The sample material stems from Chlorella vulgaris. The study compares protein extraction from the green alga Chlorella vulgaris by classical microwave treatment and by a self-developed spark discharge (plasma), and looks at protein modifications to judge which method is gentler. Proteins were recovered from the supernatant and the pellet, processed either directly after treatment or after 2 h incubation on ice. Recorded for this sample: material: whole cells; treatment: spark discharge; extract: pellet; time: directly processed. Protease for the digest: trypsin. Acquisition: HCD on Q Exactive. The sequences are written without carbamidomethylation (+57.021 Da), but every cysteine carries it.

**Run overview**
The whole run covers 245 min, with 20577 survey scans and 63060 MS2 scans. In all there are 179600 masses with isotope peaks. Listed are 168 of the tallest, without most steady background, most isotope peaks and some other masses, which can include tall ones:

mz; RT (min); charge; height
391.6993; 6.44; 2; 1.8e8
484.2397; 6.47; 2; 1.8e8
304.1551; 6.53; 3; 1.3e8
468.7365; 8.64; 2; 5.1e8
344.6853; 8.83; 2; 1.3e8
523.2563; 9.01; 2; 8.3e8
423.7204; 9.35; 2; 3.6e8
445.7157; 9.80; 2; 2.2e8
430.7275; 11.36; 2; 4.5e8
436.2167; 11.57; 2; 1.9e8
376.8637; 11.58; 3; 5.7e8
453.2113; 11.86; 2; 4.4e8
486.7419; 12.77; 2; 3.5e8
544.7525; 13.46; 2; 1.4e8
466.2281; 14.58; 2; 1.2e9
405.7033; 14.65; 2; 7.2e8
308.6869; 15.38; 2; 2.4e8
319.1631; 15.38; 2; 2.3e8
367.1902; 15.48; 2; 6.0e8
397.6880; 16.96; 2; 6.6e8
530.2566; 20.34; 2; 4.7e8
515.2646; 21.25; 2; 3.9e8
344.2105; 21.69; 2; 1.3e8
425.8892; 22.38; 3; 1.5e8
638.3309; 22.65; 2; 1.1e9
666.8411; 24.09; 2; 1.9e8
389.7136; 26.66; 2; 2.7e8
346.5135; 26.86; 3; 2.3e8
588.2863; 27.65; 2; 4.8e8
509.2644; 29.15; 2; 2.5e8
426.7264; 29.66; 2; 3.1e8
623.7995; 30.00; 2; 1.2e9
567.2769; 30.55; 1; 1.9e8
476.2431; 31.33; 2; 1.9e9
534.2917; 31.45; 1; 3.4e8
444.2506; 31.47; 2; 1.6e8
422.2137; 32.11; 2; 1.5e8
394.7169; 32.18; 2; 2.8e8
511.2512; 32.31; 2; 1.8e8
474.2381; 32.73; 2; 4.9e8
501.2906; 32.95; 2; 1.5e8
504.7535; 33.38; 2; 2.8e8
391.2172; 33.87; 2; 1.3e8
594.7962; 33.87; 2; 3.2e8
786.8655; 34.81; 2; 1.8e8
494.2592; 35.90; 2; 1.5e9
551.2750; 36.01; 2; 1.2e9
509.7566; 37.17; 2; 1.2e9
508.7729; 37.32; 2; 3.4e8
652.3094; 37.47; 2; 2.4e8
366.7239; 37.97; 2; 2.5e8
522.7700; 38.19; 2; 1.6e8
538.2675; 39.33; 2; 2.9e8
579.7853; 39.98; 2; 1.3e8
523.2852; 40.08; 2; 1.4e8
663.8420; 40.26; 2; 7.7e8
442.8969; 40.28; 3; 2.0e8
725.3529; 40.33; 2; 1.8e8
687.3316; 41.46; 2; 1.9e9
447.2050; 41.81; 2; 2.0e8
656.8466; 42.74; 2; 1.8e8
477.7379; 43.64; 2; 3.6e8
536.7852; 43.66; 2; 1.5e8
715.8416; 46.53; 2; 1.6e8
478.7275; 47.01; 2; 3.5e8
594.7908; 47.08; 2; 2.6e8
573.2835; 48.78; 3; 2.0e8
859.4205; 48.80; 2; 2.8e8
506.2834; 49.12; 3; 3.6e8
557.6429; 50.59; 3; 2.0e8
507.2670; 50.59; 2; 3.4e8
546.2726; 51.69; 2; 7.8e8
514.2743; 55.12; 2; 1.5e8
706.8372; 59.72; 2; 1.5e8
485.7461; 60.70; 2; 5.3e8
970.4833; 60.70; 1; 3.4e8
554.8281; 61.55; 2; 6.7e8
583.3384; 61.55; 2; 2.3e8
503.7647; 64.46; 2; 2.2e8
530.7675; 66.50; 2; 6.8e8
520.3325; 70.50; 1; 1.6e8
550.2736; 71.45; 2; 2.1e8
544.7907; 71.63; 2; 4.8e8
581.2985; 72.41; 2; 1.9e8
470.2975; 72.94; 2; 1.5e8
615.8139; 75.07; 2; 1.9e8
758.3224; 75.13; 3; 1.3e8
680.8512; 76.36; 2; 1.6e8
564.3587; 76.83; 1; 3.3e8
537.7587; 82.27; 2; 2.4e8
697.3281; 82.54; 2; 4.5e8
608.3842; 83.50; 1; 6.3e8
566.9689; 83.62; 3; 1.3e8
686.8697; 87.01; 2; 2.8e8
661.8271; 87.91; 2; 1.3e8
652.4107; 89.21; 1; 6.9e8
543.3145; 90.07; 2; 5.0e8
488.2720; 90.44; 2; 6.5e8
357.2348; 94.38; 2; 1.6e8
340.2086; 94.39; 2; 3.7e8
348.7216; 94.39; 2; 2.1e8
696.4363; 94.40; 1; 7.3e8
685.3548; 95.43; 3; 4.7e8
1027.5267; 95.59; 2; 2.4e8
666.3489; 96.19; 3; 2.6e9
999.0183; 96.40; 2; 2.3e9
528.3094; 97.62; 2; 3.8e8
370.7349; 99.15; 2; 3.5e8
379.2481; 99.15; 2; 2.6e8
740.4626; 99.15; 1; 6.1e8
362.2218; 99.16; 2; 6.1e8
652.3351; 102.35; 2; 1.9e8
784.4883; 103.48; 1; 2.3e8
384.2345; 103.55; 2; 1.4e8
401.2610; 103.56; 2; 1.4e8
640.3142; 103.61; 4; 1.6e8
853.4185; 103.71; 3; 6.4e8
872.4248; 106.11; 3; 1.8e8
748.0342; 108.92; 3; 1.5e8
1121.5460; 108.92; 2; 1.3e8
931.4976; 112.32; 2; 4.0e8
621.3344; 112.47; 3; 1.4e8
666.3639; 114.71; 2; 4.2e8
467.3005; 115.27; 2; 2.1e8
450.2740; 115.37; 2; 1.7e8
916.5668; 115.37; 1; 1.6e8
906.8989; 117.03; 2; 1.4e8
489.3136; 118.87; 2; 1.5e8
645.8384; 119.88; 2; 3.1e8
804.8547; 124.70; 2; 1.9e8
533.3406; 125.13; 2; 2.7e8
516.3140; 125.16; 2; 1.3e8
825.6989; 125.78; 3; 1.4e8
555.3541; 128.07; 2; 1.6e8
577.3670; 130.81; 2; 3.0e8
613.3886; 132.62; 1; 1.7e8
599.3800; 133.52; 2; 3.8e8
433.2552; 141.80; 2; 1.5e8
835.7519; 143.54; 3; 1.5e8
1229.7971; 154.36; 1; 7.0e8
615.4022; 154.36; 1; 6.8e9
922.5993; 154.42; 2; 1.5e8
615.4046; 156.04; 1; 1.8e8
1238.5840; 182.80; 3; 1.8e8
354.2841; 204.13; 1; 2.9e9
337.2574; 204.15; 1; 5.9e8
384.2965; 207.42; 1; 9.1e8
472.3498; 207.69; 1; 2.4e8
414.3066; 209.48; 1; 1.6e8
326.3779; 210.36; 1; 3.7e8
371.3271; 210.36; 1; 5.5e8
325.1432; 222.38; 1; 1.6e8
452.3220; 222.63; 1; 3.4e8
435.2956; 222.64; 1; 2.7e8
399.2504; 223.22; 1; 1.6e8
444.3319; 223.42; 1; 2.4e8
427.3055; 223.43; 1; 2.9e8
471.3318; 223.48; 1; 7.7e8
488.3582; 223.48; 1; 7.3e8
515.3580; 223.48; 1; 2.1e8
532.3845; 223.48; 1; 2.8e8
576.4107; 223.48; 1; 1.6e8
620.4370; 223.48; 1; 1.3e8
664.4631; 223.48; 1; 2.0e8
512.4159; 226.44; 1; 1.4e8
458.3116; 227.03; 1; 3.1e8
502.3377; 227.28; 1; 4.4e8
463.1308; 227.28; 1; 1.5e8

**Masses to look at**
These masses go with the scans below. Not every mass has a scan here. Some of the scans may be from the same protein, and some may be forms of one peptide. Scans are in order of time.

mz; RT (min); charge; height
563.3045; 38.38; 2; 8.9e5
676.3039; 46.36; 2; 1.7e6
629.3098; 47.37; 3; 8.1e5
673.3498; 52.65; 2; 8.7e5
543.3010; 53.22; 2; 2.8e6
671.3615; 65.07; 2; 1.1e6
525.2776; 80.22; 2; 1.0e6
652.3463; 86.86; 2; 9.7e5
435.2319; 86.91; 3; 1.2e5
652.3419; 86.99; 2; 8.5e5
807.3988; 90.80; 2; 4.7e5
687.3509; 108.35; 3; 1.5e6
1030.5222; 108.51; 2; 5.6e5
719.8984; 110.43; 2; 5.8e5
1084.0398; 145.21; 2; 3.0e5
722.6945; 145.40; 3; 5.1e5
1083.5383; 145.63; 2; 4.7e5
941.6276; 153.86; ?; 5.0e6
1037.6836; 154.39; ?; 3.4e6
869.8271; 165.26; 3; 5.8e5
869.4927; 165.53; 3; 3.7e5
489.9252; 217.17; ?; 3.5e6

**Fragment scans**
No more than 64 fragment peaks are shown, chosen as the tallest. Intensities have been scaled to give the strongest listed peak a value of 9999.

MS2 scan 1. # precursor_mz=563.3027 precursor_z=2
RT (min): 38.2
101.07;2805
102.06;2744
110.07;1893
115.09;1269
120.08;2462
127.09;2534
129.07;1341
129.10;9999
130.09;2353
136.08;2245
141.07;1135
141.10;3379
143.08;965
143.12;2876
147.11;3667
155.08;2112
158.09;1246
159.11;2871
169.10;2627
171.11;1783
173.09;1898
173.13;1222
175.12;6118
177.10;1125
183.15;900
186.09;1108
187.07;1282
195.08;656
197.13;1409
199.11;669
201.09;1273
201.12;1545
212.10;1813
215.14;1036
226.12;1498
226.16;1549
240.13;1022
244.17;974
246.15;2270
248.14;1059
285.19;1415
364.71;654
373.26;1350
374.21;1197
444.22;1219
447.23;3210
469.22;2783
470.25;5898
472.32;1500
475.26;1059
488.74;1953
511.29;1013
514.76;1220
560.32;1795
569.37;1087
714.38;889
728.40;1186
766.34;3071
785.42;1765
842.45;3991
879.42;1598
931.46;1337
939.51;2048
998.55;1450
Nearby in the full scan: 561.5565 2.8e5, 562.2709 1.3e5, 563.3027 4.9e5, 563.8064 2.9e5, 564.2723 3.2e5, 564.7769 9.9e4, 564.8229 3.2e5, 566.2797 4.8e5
Peptide call: SVPGGPALGSAGR - very high, 99%
Annotation: 175.12 = y1 +R, 447.23 = y5, 560.32 = y6 +L, 728.40 = y8 +PA, 364.71 = y8++, 785.42 = y9 +G, 842.45 = y10 +G, 939.51 = y11 +P, 470.25 = y11++, 158.09 = y1-NH3, 169.10 = b2-H2O, 159.11 = a2, 212.10 = int. PGG, 226.12 = int. GPA

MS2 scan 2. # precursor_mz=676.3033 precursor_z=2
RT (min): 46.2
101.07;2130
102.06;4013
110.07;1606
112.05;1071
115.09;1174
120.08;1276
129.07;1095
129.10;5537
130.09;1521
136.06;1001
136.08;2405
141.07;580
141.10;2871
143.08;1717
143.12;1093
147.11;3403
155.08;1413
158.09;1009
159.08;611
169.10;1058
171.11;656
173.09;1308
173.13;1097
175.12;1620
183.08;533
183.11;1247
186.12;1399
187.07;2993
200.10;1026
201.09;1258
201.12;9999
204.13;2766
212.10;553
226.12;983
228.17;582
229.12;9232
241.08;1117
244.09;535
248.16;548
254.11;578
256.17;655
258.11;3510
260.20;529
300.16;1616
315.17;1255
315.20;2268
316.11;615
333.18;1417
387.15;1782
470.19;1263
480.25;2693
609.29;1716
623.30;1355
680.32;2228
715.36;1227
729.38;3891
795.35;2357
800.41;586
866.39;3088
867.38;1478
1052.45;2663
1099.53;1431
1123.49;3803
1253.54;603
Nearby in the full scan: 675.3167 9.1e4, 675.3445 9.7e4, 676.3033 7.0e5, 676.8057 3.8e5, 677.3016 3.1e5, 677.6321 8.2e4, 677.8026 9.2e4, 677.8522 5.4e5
Peptide call: VEAGEADAEFEGK - very high, 99%
Annotation: 147.11 = y1 +K, 204.13 = y2 +G, 333.18 = y3 +E, 480.25 = y4 +F, 609.29 = y5 +E, 680.32 = y6 +A, 795.35 = y7 +D, 866.39 = y8 +A, 1052.45 = y10 +GE, 1123.49 = y11 +A, 229.12 = b2 +VE, 300.16 = b3 +A, 129.10 = y1-H2O, 130.09 = y1-NH3, 186.12 = y2-H2O, 315.17 = y3-H2O, 201.12 = a2, 101.07 = int. AG-CO, 129.07 = int. AG, 159.08 = int. GE-CO, 173.09 = int. EA-CO, 183.08 = int. EA-H2O, 187.07 = int. GE, 201.09 = int. EA, 258.11 = int. EAG, 316.11 = int. EAD, 387.15 = int. EAGE, 102.06 = Imm-E, 120.08 = Imm-F

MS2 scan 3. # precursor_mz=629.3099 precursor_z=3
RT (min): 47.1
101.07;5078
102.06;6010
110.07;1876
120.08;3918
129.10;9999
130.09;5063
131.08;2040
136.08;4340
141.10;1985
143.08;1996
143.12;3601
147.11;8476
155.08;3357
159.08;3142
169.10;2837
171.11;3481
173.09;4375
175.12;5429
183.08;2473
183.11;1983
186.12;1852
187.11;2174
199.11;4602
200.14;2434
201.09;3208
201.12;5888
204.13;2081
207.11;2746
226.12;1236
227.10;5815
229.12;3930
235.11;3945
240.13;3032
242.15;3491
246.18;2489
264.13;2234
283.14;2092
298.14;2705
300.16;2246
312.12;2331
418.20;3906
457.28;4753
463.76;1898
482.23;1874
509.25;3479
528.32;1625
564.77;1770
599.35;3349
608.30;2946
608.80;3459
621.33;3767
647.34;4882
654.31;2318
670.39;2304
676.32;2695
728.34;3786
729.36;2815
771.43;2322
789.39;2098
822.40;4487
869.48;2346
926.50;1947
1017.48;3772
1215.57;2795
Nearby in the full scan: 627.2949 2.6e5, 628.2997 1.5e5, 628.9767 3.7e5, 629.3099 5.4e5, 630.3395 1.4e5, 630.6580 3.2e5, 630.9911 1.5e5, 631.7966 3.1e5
Peptide call: EAEVAAVPTPSKEEAGDGK at M+1 - high, 85%
Annotation: 147.11 = y1 +K, 204.13 = y2 +G, 1017.48 = y10, 509.25 = y10++, 1215.57 = y12 +PT, 608.30 = y12++, 201.09 = b2 +EA, 129.10 = y1-H2O, 130.09 = y1-NH3, 186.12 = y2-H2O, 187.11 = y2-NH3, 183.08 = b2-H2O, 312.12 = b3-H2O, 102.06 = a1, 173.09 = a2, 242.15 = int. VAA, 300.16 = int. AEV, 608.80 = y12++ 13C

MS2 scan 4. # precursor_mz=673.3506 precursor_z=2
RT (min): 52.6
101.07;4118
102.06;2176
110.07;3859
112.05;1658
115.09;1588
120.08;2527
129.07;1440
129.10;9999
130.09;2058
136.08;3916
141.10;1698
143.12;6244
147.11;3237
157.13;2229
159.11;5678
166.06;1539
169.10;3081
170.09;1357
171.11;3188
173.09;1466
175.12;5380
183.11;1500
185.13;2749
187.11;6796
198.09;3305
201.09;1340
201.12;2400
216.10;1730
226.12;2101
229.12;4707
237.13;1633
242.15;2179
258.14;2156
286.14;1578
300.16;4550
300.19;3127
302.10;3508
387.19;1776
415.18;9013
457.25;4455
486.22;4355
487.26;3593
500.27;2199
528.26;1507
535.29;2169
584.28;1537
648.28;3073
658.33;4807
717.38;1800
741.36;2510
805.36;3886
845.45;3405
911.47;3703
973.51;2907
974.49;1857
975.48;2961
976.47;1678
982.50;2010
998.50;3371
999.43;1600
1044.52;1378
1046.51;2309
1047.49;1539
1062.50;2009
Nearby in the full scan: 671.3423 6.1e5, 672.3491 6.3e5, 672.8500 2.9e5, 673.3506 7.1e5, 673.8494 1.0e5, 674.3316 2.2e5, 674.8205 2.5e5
Peptide call: SVLAGIM[+15.9949]GNPQSR - high, 90%
Annotation: 175.12 = y1 +R, 487.26 = y4 +PQS, 658.33 = y6 +GN, 805.36 = y7 +M[+15.9949], 975.48 = y9 +GI, 1046.51 = y10 +A, 187.11 = b2 +SV, 300.19 = b3 +L, 584.28 = y5-NH3, 741.36 = y7-CH4SO, 911.47 = y9-CH4SO, 169.10 = b2-H2O, 159.11 = a2, 242.15 = int. LAG, 101.07 = Imm-Q

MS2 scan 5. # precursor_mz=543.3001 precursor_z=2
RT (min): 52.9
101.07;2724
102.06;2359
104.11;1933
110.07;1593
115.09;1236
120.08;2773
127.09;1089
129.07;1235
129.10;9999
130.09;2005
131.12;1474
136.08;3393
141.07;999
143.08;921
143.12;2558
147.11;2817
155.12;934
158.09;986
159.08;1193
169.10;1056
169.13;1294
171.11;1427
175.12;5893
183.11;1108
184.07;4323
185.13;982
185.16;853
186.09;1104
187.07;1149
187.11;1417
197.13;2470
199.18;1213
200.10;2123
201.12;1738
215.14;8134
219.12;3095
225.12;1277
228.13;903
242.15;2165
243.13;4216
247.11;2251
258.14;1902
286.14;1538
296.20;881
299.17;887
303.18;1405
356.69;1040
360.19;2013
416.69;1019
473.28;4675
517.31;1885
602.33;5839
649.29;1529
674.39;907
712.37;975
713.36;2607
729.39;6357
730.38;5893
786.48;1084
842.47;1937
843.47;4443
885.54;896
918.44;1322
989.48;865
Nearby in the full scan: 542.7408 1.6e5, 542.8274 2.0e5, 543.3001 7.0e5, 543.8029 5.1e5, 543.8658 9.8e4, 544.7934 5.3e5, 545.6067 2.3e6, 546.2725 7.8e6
Peptide call: ELLQEGIQR - very high, 99%
Annotation: 175.12 = y1 +R, 303.18 = y2 +Q, 473.28 = y4 +GI, 602.33 = y5 +E, 730.38 = y6 +Q, 843.47 = y7 +L, 243.13 = b2 +EL, 158.09 = y1-NH3, 712.37 = y6-H2O, 713.36 = y6-NH3, 356.69 = y6-H2O++, 225.12 = b2-H2O, 102.06 = a1, 215.14 = a2, 299.17 = int. GIQ, 101.07 = Imm-Q

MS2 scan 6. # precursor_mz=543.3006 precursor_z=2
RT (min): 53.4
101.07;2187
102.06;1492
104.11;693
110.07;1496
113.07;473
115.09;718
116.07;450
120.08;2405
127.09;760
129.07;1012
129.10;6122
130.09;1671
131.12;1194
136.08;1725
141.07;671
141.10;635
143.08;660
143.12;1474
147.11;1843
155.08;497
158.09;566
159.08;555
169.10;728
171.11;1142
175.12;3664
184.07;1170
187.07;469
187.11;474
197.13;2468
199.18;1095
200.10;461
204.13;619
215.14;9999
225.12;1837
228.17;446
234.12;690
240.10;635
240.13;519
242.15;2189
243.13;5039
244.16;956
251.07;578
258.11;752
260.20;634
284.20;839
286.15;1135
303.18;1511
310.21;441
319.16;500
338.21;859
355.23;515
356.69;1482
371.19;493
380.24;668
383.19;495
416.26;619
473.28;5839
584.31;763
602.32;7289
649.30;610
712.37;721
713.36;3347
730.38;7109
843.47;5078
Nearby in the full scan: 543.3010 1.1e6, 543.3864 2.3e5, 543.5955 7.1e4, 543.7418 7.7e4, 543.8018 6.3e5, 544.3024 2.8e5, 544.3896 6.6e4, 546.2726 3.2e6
Same precursor as scan 5. The peaks in common include that scan's b2, y1, y2, y4, y5, y6 and y7.
Peptide call: ELLQEGIQR - very high, 99%
Annotation: 175.12 = y1 +R, 303.18 = y2 +Q, 416.26 = y3 +I, 473.28 = y4 +G, 602.32 = y5 +E, 730.38 = y6 +Q, 843.47 = y7 +L, 243.13 = b2 +EL, 158.09 = y1-NH3, 286.15 = y2-NH3, 584.31 = y5-H2O, 712.37 = y6-H2O, 713.36 = y6-NH3, 356.69 = y6-H2O++, 225.12 = b2-H2O, 338.21 = b3-H2O, 102.06 = a1, 215.14 = a2, 143.12 = int. GI-CO, 159.08 = int. EG-CO, 171.11 = int. GI, 187.07 = int. EG, 240.10 = int. QE-H2O, 242.15 = int. LQ, 258.11 = int. QE, 355.23 = int. LLQ, 371.19 = int. LQE, 101.07 = Imm-Q

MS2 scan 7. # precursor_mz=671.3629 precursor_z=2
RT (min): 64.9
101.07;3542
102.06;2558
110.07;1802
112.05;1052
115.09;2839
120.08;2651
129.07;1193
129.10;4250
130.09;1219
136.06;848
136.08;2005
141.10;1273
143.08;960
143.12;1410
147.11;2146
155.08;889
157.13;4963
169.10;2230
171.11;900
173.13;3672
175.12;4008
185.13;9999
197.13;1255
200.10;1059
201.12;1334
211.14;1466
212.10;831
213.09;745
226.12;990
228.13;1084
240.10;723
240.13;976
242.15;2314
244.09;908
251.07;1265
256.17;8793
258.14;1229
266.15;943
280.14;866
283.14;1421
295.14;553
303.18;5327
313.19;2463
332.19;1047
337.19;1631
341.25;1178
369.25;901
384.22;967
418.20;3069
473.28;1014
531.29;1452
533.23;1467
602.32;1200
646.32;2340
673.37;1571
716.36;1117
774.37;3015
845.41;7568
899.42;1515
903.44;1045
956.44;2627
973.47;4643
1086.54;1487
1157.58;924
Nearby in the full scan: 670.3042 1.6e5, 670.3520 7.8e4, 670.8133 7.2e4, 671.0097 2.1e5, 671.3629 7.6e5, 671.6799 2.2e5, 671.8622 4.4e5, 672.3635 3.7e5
Peptide call: LAALQAQLDDGAR - high, 90%
Annotation: 175.12 = y1 +R, 303.18 = y3 +GA, 418.20 = y4 +D, 533.23 = y5 +D, 646.32 = y6 +L, 774.37 = y7 +Q, 845.41 = y8 +A, 973.47 = y9 +Q, 1157.58 = y11 +AL, 185.13 = b2 +LA, 256.17 = b3 +A, 369.25 = b4 +L, 956.44 = y9-NH3, 157.13 = a2, 341.25 = a4, 115.09 = int. AA-CO, 129.07 = int. GA, 143.08 = int. AA, 200.10 = int. QA, 242.15 = int. LQ, 244.09 = int. DGA, 313.19 = int. ALQ, 384.22 = int. AALQ, 101.07 = Imm-Q

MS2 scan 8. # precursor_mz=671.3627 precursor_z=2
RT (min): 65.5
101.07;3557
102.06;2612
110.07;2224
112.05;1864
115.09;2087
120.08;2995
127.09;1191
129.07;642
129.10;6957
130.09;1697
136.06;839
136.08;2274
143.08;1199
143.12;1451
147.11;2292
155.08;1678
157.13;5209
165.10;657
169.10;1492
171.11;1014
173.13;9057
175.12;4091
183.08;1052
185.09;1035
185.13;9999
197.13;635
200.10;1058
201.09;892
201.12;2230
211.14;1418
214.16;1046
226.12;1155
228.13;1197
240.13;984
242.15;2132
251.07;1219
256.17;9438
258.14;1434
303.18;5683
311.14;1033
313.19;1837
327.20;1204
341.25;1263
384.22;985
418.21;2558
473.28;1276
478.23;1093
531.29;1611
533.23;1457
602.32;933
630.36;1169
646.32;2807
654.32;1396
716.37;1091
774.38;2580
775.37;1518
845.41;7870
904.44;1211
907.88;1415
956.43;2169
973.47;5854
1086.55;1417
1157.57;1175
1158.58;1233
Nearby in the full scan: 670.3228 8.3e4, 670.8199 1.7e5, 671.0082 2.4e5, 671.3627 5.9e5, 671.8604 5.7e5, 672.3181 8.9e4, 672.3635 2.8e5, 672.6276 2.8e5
Same precursor as scan 7. Shared peaks include that scan's y1, y3, y4, y5, y6, y7, y8 and y9.
Peptide call: LAALQAQLDDGAR - very high, 99%
Annotation: 175.12 = y1 +R, 303.18 = y3 +GA, 418.21 = y4 +D, 533.23 = y5 +D, 646.32 = y6 +L, 774.38 = y7 +Q, 845.41 = y8 +A, 973.47 = y9 +Q, 1086.55 = y10 +L, 185.13 = b2 +LA, 256.17 = b3 +A, 478.23 = y9-H2O++, 157.13 = a2, 115.09 = int. AA-CO, 129.07 = int. GA, 143.08 = int. AA, 200.10 = int. QA, 214.16 = int. LQ-CO, 242.15 = int. LQ, 313.19 = int. ALQ, 384.22 = int. AALQ, 101.07 = Imm-Q

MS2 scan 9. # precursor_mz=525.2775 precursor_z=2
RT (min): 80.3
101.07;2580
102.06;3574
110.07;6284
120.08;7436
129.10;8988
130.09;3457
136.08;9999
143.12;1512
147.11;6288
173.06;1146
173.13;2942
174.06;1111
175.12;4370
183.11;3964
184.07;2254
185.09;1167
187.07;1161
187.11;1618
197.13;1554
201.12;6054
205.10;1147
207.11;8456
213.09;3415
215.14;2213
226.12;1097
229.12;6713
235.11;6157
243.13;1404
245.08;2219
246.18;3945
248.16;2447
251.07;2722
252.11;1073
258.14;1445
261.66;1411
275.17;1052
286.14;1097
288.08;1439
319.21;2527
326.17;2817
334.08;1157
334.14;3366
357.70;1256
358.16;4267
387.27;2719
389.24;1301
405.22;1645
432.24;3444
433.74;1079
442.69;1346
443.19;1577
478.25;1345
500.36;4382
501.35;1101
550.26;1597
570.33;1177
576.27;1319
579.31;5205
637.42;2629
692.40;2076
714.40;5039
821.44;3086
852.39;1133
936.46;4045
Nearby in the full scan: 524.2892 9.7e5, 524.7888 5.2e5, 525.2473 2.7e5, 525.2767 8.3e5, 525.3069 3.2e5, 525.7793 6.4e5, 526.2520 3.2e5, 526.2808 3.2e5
Peptide call: LDEIFGEVK - very high, 99%
Annotation: 147.11 = y1 +K, 246.18 = y2 +V, 432.24 = y4 +GE, 579.31 = y5 +F, 692.40 = y6 +I, 821.44 = y7 +E, 936.46 = y8 +D, 229.12 = b2 +LD, 358.16 = b3 +E, 129.10 = y1-H2O, 130.09 = y1-NH3, 201.12 = a2, 286.14 = int. GEV, 334.14 = int. FGE, 102.06 = Imm-E, 120.08 = Imm-F

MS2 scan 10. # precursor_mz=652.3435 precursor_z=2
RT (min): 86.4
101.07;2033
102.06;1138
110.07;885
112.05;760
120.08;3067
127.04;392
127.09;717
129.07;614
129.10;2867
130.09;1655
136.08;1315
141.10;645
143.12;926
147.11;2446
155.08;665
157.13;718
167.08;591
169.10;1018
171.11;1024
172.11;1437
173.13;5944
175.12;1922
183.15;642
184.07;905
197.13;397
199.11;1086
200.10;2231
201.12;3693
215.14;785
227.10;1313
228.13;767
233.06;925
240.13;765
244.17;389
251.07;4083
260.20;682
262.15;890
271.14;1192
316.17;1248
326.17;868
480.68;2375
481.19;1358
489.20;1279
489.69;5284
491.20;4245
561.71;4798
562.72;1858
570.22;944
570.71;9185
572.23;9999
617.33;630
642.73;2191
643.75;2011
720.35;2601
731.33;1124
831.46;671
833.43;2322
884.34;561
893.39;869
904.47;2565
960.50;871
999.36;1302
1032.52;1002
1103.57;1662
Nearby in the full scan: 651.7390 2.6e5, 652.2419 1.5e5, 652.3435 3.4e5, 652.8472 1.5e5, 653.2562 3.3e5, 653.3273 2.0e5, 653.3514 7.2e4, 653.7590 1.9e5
Peptide call: TVAQALSELESR - very high, 99%
Annotation: 175.12 = y1 +R, 262.15 = y2 +S, 720.35 = y6, 833.43 = y7 +L, 904.47 = y8 +A, 1103.57 = y10 +AQ, 201.12 = b2 +TV, 173.13 = a2, 244.17 = a3, 101.07 = Imm-Q, 102.06 = Imm-E

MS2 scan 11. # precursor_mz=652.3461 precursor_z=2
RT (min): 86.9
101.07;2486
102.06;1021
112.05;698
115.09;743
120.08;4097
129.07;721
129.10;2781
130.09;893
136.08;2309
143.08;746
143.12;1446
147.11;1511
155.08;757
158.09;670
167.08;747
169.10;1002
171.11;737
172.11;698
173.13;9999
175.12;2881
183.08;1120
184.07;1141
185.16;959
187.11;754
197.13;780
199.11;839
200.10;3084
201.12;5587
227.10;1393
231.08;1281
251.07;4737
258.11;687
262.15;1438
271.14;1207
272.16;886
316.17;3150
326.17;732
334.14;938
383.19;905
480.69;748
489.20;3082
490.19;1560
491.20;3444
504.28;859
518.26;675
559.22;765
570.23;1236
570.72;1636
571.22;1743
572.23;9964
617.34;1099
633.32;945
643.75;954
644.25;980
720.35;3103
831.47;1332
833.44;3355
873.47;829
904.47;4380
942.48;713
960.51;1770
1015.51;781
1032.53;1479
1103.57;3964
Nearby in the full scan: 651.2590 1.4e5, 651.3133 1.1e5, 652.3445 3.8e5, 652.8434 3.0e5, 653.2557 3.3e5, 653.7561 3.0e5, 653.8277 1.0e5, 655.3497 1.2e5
Same precursor as scan 10. The peaks in common include that scan's b2, y1, y2, y6, y7, y8 and y10.
Peptide call: TVAQALSELESR - very high, 99%
Annotation: 175.12 = y1 +R, 262.15 = y2 +S, 504.28 = y4 +LE, 633.32 = y5 +E, 720.35 = y6 +S, 833.44 = y7 +L, 904.47 = y8 +A, 1032.53 = y9 +Q, 1103.57 = y10 +A, 201.12 = b2 +TV, 272.16 = b3 +A, 158.09 = y1-NH3, 1015.51 = y9-NH3, 383.19 = b4-NH3, 173.13 = a2, 271.14 = int. AQA, 101.07 = Imm-Q, 102.06 = Imm-E

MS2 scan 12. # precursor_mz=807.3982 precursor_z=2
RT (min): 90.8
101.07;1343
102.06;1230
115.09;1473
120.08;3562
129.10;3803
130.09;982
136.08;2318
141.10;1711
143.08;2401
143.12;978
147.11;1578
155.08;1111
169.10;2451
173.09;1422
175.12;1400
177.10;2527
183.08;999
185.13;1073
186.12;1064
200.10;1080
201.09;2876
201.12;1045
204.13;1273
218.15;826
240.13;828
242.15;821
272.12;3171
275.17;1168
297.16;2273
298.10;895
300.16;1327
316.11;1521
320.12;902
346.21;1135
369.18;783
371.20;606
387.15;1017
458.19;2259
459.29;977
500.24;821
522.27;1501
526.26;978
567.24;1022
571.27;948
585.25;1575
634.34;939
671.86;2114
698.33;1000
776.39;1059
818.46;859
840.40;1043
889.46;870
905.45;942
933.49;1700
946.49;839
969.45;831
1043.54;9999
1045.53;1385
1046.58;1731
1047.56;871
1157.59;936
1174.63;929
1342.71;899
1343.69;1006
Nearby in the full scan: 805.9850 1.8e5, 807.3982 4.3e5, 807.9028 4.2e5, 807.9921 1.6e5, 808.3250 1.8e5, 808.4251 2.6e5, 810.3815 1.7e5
Peptide call: AAEADLPGLSDDIAAGK - high, 90%
Annotation: 147.11 = y1 +K, 204.13 = y2 +G, 275.17 = y3 +A, 346.21 = y4 +A, 459.29 = y5 +I, 776.39 = y8 +SDD, 889.46 = y9 +L, 946.49 = y10 +G, 1043.54 = y11 +P, 522.27 = y11++, 143.08 = b2 +AA, 272.12 = b3 +E, 458.19 = b5 +AD, 571.27 = b6 +L, 129.10 = y1-H2O, 130.09 = y1-NH3, 186.12 = y2-H2O, 115.09 = a2, 200.10 = int. AAG, 298.10 = int. EAD-H2O, 300.16 = int. ADL, 316.11 = int. EAD, 387.15 = int. AEAD, 585.25 = int. PGLSDD, 102.06 = Imm-E

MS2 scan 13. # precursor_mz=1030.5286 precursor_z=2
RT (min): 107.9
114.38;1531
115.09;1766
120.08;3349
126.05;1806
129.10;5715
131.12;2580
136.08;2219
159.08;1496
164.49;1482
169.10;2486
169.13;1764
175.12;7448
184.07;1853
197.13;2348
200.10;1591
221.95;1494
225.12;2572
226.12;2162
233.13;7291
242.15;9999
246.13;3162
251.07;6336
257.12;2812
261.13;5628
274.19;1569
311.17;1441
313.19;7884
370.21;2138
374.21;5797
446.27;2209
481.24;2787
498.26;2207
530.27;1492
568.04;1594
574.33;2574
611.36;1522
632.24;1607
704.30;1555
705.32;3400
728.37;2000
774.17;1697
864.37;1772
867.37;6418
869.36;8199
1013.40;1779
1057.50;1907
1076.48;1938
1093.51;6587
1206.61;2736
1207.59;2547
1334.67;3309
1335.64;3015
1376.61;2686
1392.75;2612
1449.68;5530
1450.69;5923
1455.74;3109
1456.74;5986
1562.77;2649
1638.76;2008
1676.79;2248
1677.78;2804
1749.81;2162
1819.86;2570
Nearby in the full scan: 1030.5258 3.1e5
Peptide call: LQAANLDQLN[+0.9840]QFEQATVR - low, 50%; LQAANLDQLNQ[+0.9840]FEQATVR - low, 45%
Annotation, taking the likeliest candidate: 175.12 = y1 +R, 274.19 = y2 +V, 446.27 = y4 +AT, 574.33 = y5 +Q, 1093.51 = y9, 1206.61 = y10 +L, 1334.67 = y11 +Q, 1449.68 = y12 +D, 1562.77 = y13 +L, 1676.79 = y14 +N, 242.15 = b2 +LQ, 313.19 = b3 +A, 498.26 = b5 +AN, 611.36 = b6 +L, 225.12 = b2-NH3, 481.24 = b5-NH3, 257.12 = int. AAN, 370.21 = int. AANL, 120.08 = Imm-F, 1450.69 = y12 13C, 1677.78 = y14 13C

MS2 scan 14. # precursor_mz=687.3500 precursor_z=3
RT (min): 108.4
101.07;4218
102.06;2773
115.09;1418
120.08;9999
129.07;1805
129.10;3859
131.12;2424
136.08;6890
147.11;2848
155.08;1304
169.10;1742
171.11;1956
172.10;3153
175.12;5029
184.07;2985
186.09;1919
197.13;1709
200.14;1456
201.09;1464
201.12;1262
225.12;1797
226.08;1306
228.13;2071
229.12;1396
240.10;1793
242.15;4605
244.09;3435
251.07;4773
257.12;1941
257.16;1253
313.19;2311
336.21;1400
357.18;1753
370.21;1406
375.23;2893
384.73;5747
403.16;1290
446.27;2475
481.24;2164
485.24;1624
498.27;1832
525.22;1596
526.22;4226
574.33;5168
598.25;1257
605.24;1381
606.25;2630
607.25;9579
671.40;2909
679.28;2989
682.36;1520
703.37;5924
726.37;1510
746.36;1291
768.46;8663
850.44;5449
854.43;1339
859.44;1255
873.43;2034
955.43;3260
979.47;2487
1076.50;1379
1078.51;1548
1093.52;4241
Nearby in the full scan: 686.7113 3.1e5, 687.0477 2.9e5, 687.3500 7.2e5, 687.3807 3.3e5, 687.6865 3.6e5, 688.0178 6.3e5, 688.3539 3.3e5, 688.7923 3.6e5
Peptide call: LQAANLDQLNQ[+0.9840]FEQATVR - moderate, 65%; LQAANLDQLN[+0.9840]QFEQATVR - very low, 25%
Annotation, taking the likeliest candidate: 175.12 = y1 +R, 375.23 = y3 +TV, 446.27 = y4 +A, 574.33 = y5 +Q, 703.37 = y6 +E, 850.44 = y7 +F, 979.47 = y8 +Q[+0.9840], 1093.52 = y9 +N, 242.15 = b2 +LQ, 313.19 = b3 +A, 498.27 = b5 +AN, 726.37 = b7 +LD, 854.43 = b8 +Q, 257.16 = y2-NH3, 1076.50 = y9-NH3, 225.12 = b2-NH3, 481.24 = b5-NH3, 257.12 = int. AAN, 357.18 = int. LDQ, 370.21 = int. AANL, 485.24 = int. QLNQ[+0.9840], 101.07 = Imm-Q, 102.06 = Imm-E, 120.08 = Imm-F

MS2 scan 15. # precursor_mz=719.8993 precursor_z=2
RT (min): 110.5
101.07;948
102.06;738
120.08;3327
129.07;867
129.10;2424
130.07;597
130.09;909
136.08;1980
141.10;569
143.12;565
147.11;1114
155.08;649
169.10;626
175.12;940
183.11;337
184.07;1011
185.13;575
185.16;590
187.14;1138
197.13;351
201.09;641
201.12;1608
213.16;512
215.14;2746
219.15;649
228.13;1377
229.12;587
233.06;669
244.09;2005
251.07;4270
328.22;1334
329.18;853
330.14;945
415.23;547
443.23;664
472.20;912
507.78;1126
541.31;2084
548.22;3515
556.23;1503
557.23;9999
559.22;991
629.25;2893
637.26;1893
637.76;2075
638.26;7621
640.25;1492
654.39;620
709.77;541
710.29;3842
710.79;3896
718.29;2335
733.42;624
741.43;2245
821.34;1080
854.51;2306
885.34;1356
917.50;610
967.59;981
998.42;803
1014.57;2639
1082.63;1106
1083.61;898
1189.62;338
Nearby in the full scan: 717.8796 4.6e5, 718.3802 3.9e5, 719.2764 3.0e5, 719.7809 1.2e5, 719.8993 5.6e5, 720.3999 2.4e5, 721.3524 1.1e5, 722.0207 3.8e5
Peptide call: AGDIDILSLPTAPR - high, 90%
Annotation: 175.12 = y1 +R, 541.31 = y5, 654.39 = y6 +L, 741.43 = y7 +S, 854.51 = y8 +L, 967.59 = y9 +I, 129.07 = b2 +AG, 244.09 = b3 +D, 472.20 = b5 +ID, 101.07 = a2

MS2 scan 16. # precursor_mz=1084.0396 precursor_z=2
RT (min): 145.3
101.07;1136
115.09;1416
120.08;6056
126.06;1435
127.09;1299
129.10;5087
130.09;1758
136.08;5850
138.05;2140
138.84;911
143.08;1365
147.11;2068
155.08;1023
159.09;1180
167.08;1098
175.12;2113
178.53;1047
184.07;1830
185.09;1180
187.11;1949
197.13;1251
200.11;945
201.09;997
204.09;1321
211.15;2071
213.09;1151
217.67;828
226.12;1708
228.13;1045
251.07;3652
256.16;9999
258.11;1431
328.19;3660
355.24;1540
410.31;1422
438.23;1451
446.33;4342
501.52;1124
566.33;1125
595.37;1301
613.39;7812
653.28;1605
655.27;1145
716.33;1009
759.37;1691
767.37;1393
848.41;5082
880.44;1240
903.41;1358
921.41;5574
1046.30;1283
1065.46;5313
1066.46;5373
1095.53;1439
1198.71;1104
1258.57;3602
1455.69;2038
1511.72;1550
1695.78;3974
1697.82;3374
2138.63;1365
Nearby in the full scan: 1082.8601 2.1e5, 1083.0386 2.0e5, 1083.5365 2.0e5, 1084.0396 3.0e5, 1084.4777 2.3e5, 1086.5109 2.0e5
Peptide call: AALVDPSGPVYDTLLDDFEK at M+2 - high, 90%
Annotation: 147.11 = y1 +K, 653.28 = y5, 1095.53 = y9, 1258.57 = y10 +Y, 1511.72 = y13 +GPV, 1695.78 = y15 +PS, 848.41 = y15++, 143.08 = b2 +AA, 256.16 = b3 +L, 355.24 = b4 +V, 129.10 = y1-H2O, 130.09 = y1-NH3, 115.09 = a2, 328.19 = int. LVD, 438.23 = int. PSGPV, 120.08 = Imm-F, 136.08 = Imm-Y

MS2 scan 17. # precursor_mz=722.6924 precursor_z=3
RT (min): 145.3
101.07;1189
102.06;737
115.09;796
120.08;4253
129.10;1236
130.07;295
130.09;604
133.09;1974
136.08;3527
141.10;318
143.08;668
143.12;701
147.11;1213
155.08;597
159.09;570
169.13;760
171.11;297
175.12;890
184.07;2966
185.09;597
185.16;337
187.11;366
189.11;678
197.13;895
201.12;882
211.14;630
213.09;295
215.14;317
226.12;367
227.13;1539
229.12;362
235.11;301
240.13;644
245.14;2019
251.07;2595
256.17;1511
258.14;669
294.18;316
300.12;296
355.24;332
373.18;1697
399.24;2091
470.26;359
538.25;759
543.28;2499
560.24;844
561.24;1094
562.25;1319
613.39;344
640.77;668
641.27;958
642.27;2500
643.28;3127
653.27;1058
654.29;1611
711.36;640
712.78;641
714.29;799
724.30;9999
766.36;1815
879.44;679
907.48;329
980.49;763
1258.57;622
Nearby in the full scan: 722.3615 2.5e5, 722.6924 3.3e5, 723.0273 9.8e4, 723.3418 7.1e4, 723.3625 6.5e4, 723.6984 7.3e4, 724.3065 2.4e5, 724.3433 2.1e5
Peptide call: AALVDPSGPVYDTLLDDFEK at M+1 - very high, 99%
Annotation: 147.11 = y1 +K, 538.25 = y4 +DFE, 653.27 = y5 +D, 766.36 = y6 +L, 879.44 = y7 +L, 980.49 = y8 +T, 1258.57 = y10 +YD, 143.08 = b2 +AA, 256.17 = b3 +L, 355.24 = b4 +V, 470.26 = b5 +D, 711.36 = b8 +PSG, 907.48 = b10 +PV, 129.10 = y1-H2O, 130.09 = y1-NH3, 258.14 = y2-H2O, 115.09 = a2, 300.12 = int. DPS, 102.06 = Imm-E, 120.08 = Imm-F, 136.08 = Imm-Y

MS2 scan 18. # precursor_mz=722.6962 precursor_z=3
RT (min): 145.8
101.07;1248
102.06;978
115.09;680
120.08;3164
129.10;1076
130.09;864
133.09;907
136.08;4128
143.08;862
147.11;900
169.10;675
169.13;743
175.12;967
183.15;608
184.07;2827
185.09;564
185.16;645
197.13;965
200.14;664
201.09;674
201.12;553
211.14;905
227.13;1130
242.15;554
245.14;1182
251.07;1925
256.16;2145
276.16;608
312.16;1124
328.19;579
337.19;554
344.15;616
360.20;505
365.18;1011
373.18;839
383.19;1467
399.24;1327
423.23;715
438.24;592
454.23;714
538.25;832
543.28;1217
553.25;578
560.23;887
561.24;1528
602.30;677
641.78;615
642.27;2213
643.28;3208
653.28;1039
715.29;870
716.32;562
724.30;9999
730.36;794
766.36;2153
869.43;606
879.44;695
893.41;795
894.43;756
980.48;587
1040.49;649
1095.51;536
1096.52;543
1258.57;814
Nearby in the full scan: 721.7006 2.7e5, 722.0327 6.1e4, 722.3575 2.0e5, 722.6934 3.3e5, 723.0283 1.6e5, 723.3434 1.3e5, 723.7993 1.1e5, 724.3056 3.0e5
Peptide call: AALVDPSGPVYDTLLDDFEK at M+1 - very high, 99%
Annotation: 147.11 = y1 +K, 276.16 = y2 +E, 423.23 = y3 +F, 538.25 = y4 +D, 653.28 = y5 +D, 766.36 = y6 +L, 879.44 = y7 +L, 980.48 = y8 +T, 1095.51 = y9 +D, 1258.57 = y10 +Y, 143.08 = b2 +AA, 256.16 = b3 +L, 129.10 = y1-H2O, 130.09 = y1-NH3, 115.09 = a2, 312.16 = int. VDP, 328.19 = int. LVD, 344.15 = int. LDD, 438.24 = int. PSGPV, 102.06 = Imm-E, 120.08 = Imm-F, 136.08 = Imm-Y

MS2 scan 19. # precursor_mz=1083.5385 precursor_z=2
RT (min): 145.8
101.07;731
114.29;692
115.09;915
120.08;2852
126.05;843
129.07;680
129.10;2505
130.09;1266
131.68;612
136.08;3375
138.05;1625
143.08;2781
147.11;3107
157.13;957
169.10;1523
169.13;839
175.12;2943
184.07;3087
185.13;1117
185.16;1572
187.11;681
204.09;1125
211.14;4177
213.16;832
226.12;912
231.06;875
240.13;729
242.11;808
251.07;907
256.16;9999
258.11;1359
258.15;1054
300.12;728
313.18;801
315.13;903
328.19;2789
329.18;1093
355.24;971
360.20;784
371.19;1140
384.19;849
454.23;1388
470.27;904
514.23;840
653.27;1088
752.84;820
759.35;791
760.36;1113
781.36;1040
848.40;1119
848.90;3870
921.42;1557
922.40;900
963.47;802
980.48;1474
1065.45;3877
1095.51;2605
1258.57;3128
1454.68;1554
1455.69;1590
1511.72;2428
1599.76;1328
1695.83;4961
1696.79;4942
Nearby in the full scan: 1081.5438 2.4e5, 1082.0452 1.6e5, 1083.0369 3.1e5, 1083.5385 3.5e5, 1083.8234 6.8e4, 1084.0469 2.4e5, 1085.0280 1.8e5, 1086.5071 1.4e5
Peptide call: AALVDPSGPVYDTLLDDFEK at M+1 - very high, 99%
Annotation: 147.11 = y1 +K, 653.27 = y5, 980.48 = y8 +TLL, 1095.51 = y9 +D, 1258.57 = y10 +Y, 1454.68 = y12 +PV, 1511.72 = y13 +G, 1695.83 = y15 +PS, 848.40 = y15++, 143.08 = b2 +AA, 256.16 = b3 +L, 355.24 = b4 +V, 470.27 = b5 +D, 129.10 = y1-H2O, 130.09 = y1-NH3, 258.15 = y2-H2O, 963.47 = y8-NH3, 115.09 = a2, 157.13 = int. AL-CO, 185.13 = int. AL, 185.16 = int. LV-CO, 213.16 = int. LV, 242.11 = int. PSG, 328.19 = int. LVD, 120.08 = Imm-F, 136.08 = Imm-Y, 848.90 = y15++ 13C, 1455.69 = y12 13C

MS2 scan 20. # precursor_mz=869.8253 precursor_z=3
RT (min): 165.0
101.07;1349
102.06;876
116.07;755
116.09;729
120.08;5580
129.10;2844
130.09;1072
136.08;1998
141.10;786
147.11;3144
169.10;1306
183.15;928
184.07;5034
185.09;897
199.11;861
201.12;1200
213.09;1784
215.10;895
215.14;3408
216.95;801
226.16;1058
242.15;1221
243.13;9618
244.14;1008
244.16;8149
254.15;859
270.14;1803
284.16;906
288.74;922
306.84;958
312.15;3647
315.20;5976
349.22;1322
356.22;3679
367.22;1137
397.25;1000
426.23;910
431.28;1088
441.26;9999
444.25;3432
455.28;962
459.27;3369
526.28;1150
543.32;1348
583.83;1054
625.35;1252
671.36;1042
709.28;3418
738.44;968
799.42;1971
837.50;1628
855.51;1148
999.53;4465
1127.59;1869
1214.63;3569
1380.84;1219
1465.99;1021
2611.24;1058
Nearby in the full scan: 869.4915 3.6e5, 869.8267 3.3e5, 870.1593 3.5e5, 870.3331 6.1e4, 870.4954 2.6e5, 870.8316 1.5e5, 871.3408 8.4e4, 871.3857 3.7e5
Peptide call: LELLSTVVPDVLLSQSLQQVEAPK at M+1 - very high, 99%
Annotation: 147.11 = y1 +K, 244.16 = y2 +P, 315.20 = y3 +A, 444.25 = y4 +E, 543.32 = y5 +V, 671.36 = y6 +Q, 799.42 = y7 +Q, 999.53 = y9 +SL, 1127.59 = y10 +Q, 1214.63 = y11 +S, 243.13 = b2 +LE, 356.22 = b3 +L, 855.51 = b8, 129.10 = y1-H2O, 130.09 = y1-NH3, 226.16 = y2-H2O, 426.23 = y4-H2O, 526.28 = y5-NH3, 738.44 = b7-H2O, 837.50 = b8-H2O, 215.14 = a2, 141.10 = int. AP-CO, 169.10 = int. AP, 185.09 = int. PD-CO, 201.12 = int. LS, 213.09 = int. PD, 215.10 = int. DV, 242.15 = int. LQ, 312.15 = int. VPD, 625.35 = int. PDVLLS, 101.07 = Imm-Q, 102.06 = Imm-E

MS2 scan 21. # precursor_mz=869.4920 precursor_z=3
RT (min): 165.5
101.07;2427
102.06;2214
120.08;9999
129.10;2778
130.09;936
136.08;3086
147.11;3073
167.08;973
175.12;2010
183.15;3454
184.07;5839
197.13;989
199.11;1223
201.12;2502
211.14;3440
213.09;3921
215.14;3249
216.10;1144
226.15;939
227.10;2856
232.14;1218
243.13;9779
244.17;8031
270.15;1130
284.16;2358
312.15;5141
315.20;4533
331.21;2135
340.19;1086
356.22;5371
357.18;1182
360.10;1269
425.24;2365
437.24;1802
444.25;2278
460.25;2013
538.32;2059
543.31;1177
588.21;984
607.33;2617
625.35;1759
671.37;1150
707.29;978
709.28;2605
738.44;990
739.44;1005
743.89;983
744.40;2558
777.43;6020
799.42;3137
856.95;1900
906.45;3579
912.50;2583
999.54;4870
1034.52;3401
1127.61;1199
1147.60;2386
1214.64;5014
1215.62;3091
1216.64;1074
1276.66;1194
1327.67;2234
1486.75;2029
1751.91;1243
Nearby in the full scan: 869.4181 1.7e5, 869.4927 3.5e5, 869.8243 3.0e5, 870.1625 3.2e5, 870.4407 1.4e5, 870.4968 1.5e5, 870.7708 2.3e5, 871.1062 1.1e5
Peptide call: LELLSTVVPDVLLSQSLQQVEAPK - very high, 99%
Annotation: 147.11 = y1 +K, 244.17 = y2 +P, 315.20 = y3 +A, 444.25 = y4 +E, 543.31 = y5 +V, 671.37 = y6 +Q, 799.42 = y7 +Q, 912.50 = y8 +L, 999.54 = y9 +S, 1127.61 = y10 +Q, 1214.64 = y11 +S, 243.13 = b2 +LE, 356.22 = b3 +L, 129.10 = y1-H2O, 130.09 = y1-NH3, 226.15 = y2-H2O, 538.32 = b5-H2O, 738.44 = b7-H2O, 215.14 = a2, 312.15 = int. VPD, 357.18 = int. QVE, 425.24 = int. PDVL, 101.07 = Imm-Q, 102.06 = Imm-E

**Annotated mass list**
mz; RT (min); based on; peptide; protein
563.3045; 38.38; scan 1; SVPGGPALGSAGR; Eukaryotic translation initiation factor 4B (A0A9D4Z167)
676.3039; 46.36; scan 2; VEAGEADAEFEGK; Eukaryotic translation initiation factor 4B (A0A9D4Z167)
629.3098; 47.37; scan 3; EAEVAAVPTPSKEEAGDGK at M+1; Eukaryotic translation initiation factor 4B (A0A9D4Z167)
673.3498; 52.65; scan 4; SVLAGIM[+15.9949]GNPQSR; Transaldolase (A0A9D4TRB4)
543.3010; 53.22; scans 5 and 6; ELLQEGIQR; Transaldolase (A0A9D4TRB4)
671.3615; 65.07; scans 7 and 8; LAALQAQLDDGAR; Eukaryotic translation initiation factor 4B (A0A9D4Z167)
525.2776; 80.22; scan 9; LDEIFGEVK; Carboxypeptidase (A0A9D4TM28)
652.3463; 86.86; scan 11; TVAQALSELESR; Eukaryotic translation initiation factor 4B (A0A9D4Z167)
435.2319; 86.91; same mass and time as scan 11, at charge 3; TVAQALSELESR; Eukaryotic translation initiation factor 4B (A0A9D4Z167)
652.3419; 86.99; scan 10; TVAQALSELESR; Eukaryotic translation initiation factor 4B (A0A9D4Z167)
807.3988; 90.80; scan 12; AAEADLPGLSDDIAAGK; Carboxypeptidase (A0A9D4TM28)
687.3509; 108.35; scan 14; LQAANLDQLNQ[+0.9840]FEQATVR (uncertain); Carboxypeptidase (A0A9D4TM28)
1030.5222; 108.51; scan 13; LQAANLDQLN[+0.9840]QFEQATVR (site uncertain); Carboxypeptidase (A0A9D4TM28)
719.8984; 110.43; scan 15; AGDIDILSLPTAPR; Eukaryotic translation initiation factor 4B (A0A9D4Z167)
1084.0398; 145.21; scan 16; AALVDPSGPVYDTLLDDFEK at M+2; Carboxypeptidase (A0A9D4TM28)
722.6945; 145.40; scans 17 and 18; AALVDPSGPVYDTLLDDFEK at M+1; Carboxypeptidase (A0A9D4TM28)
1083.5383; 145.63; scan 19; AALVDPSGPVYDTLLDDFEK at M+1; Carboxypeptidase (A0A9D4TM28)
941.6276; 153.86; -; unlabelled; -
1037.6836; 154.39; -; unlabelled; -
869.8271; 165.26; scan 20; LELLSTVVPDVLLSQSLQQVEAPK at M+1; Transaldolase (A0A9D4TRB4)
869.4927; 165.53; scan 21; LELLSTVVPDVLLSQSLQQVEAPK; Transaldolase (A0A9D4TRB4)
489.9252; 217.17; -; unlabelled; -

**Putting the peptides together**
- Scans 1, 2, 3, 7, 8, 10, 11 and 15: 6 peptides of Eukaryotic translation initiation factor 4B (D9Q98_006271, A0A9D4Z167). These scans cover residues 76-88, 90-103, 433-464 and 505-529 of its 633 residues.
- Scans 4, 5, 6, 20 and 21: 3 peptides of Transaldolase (D9Q98_003918, A0A9D4TRB4). These scans cover residues 69-92, 99-111 and 393-401 of its 421 residues.
- Scans 9, 12, 13, 14, 16, 17, 18 and 19: 4 peptides of Carboxypeptidase (D9Q98_007423, A0A9D4TM28). These scans cover residues 85-102, 160-179, 186-194 and 450-466 of its 519 residues.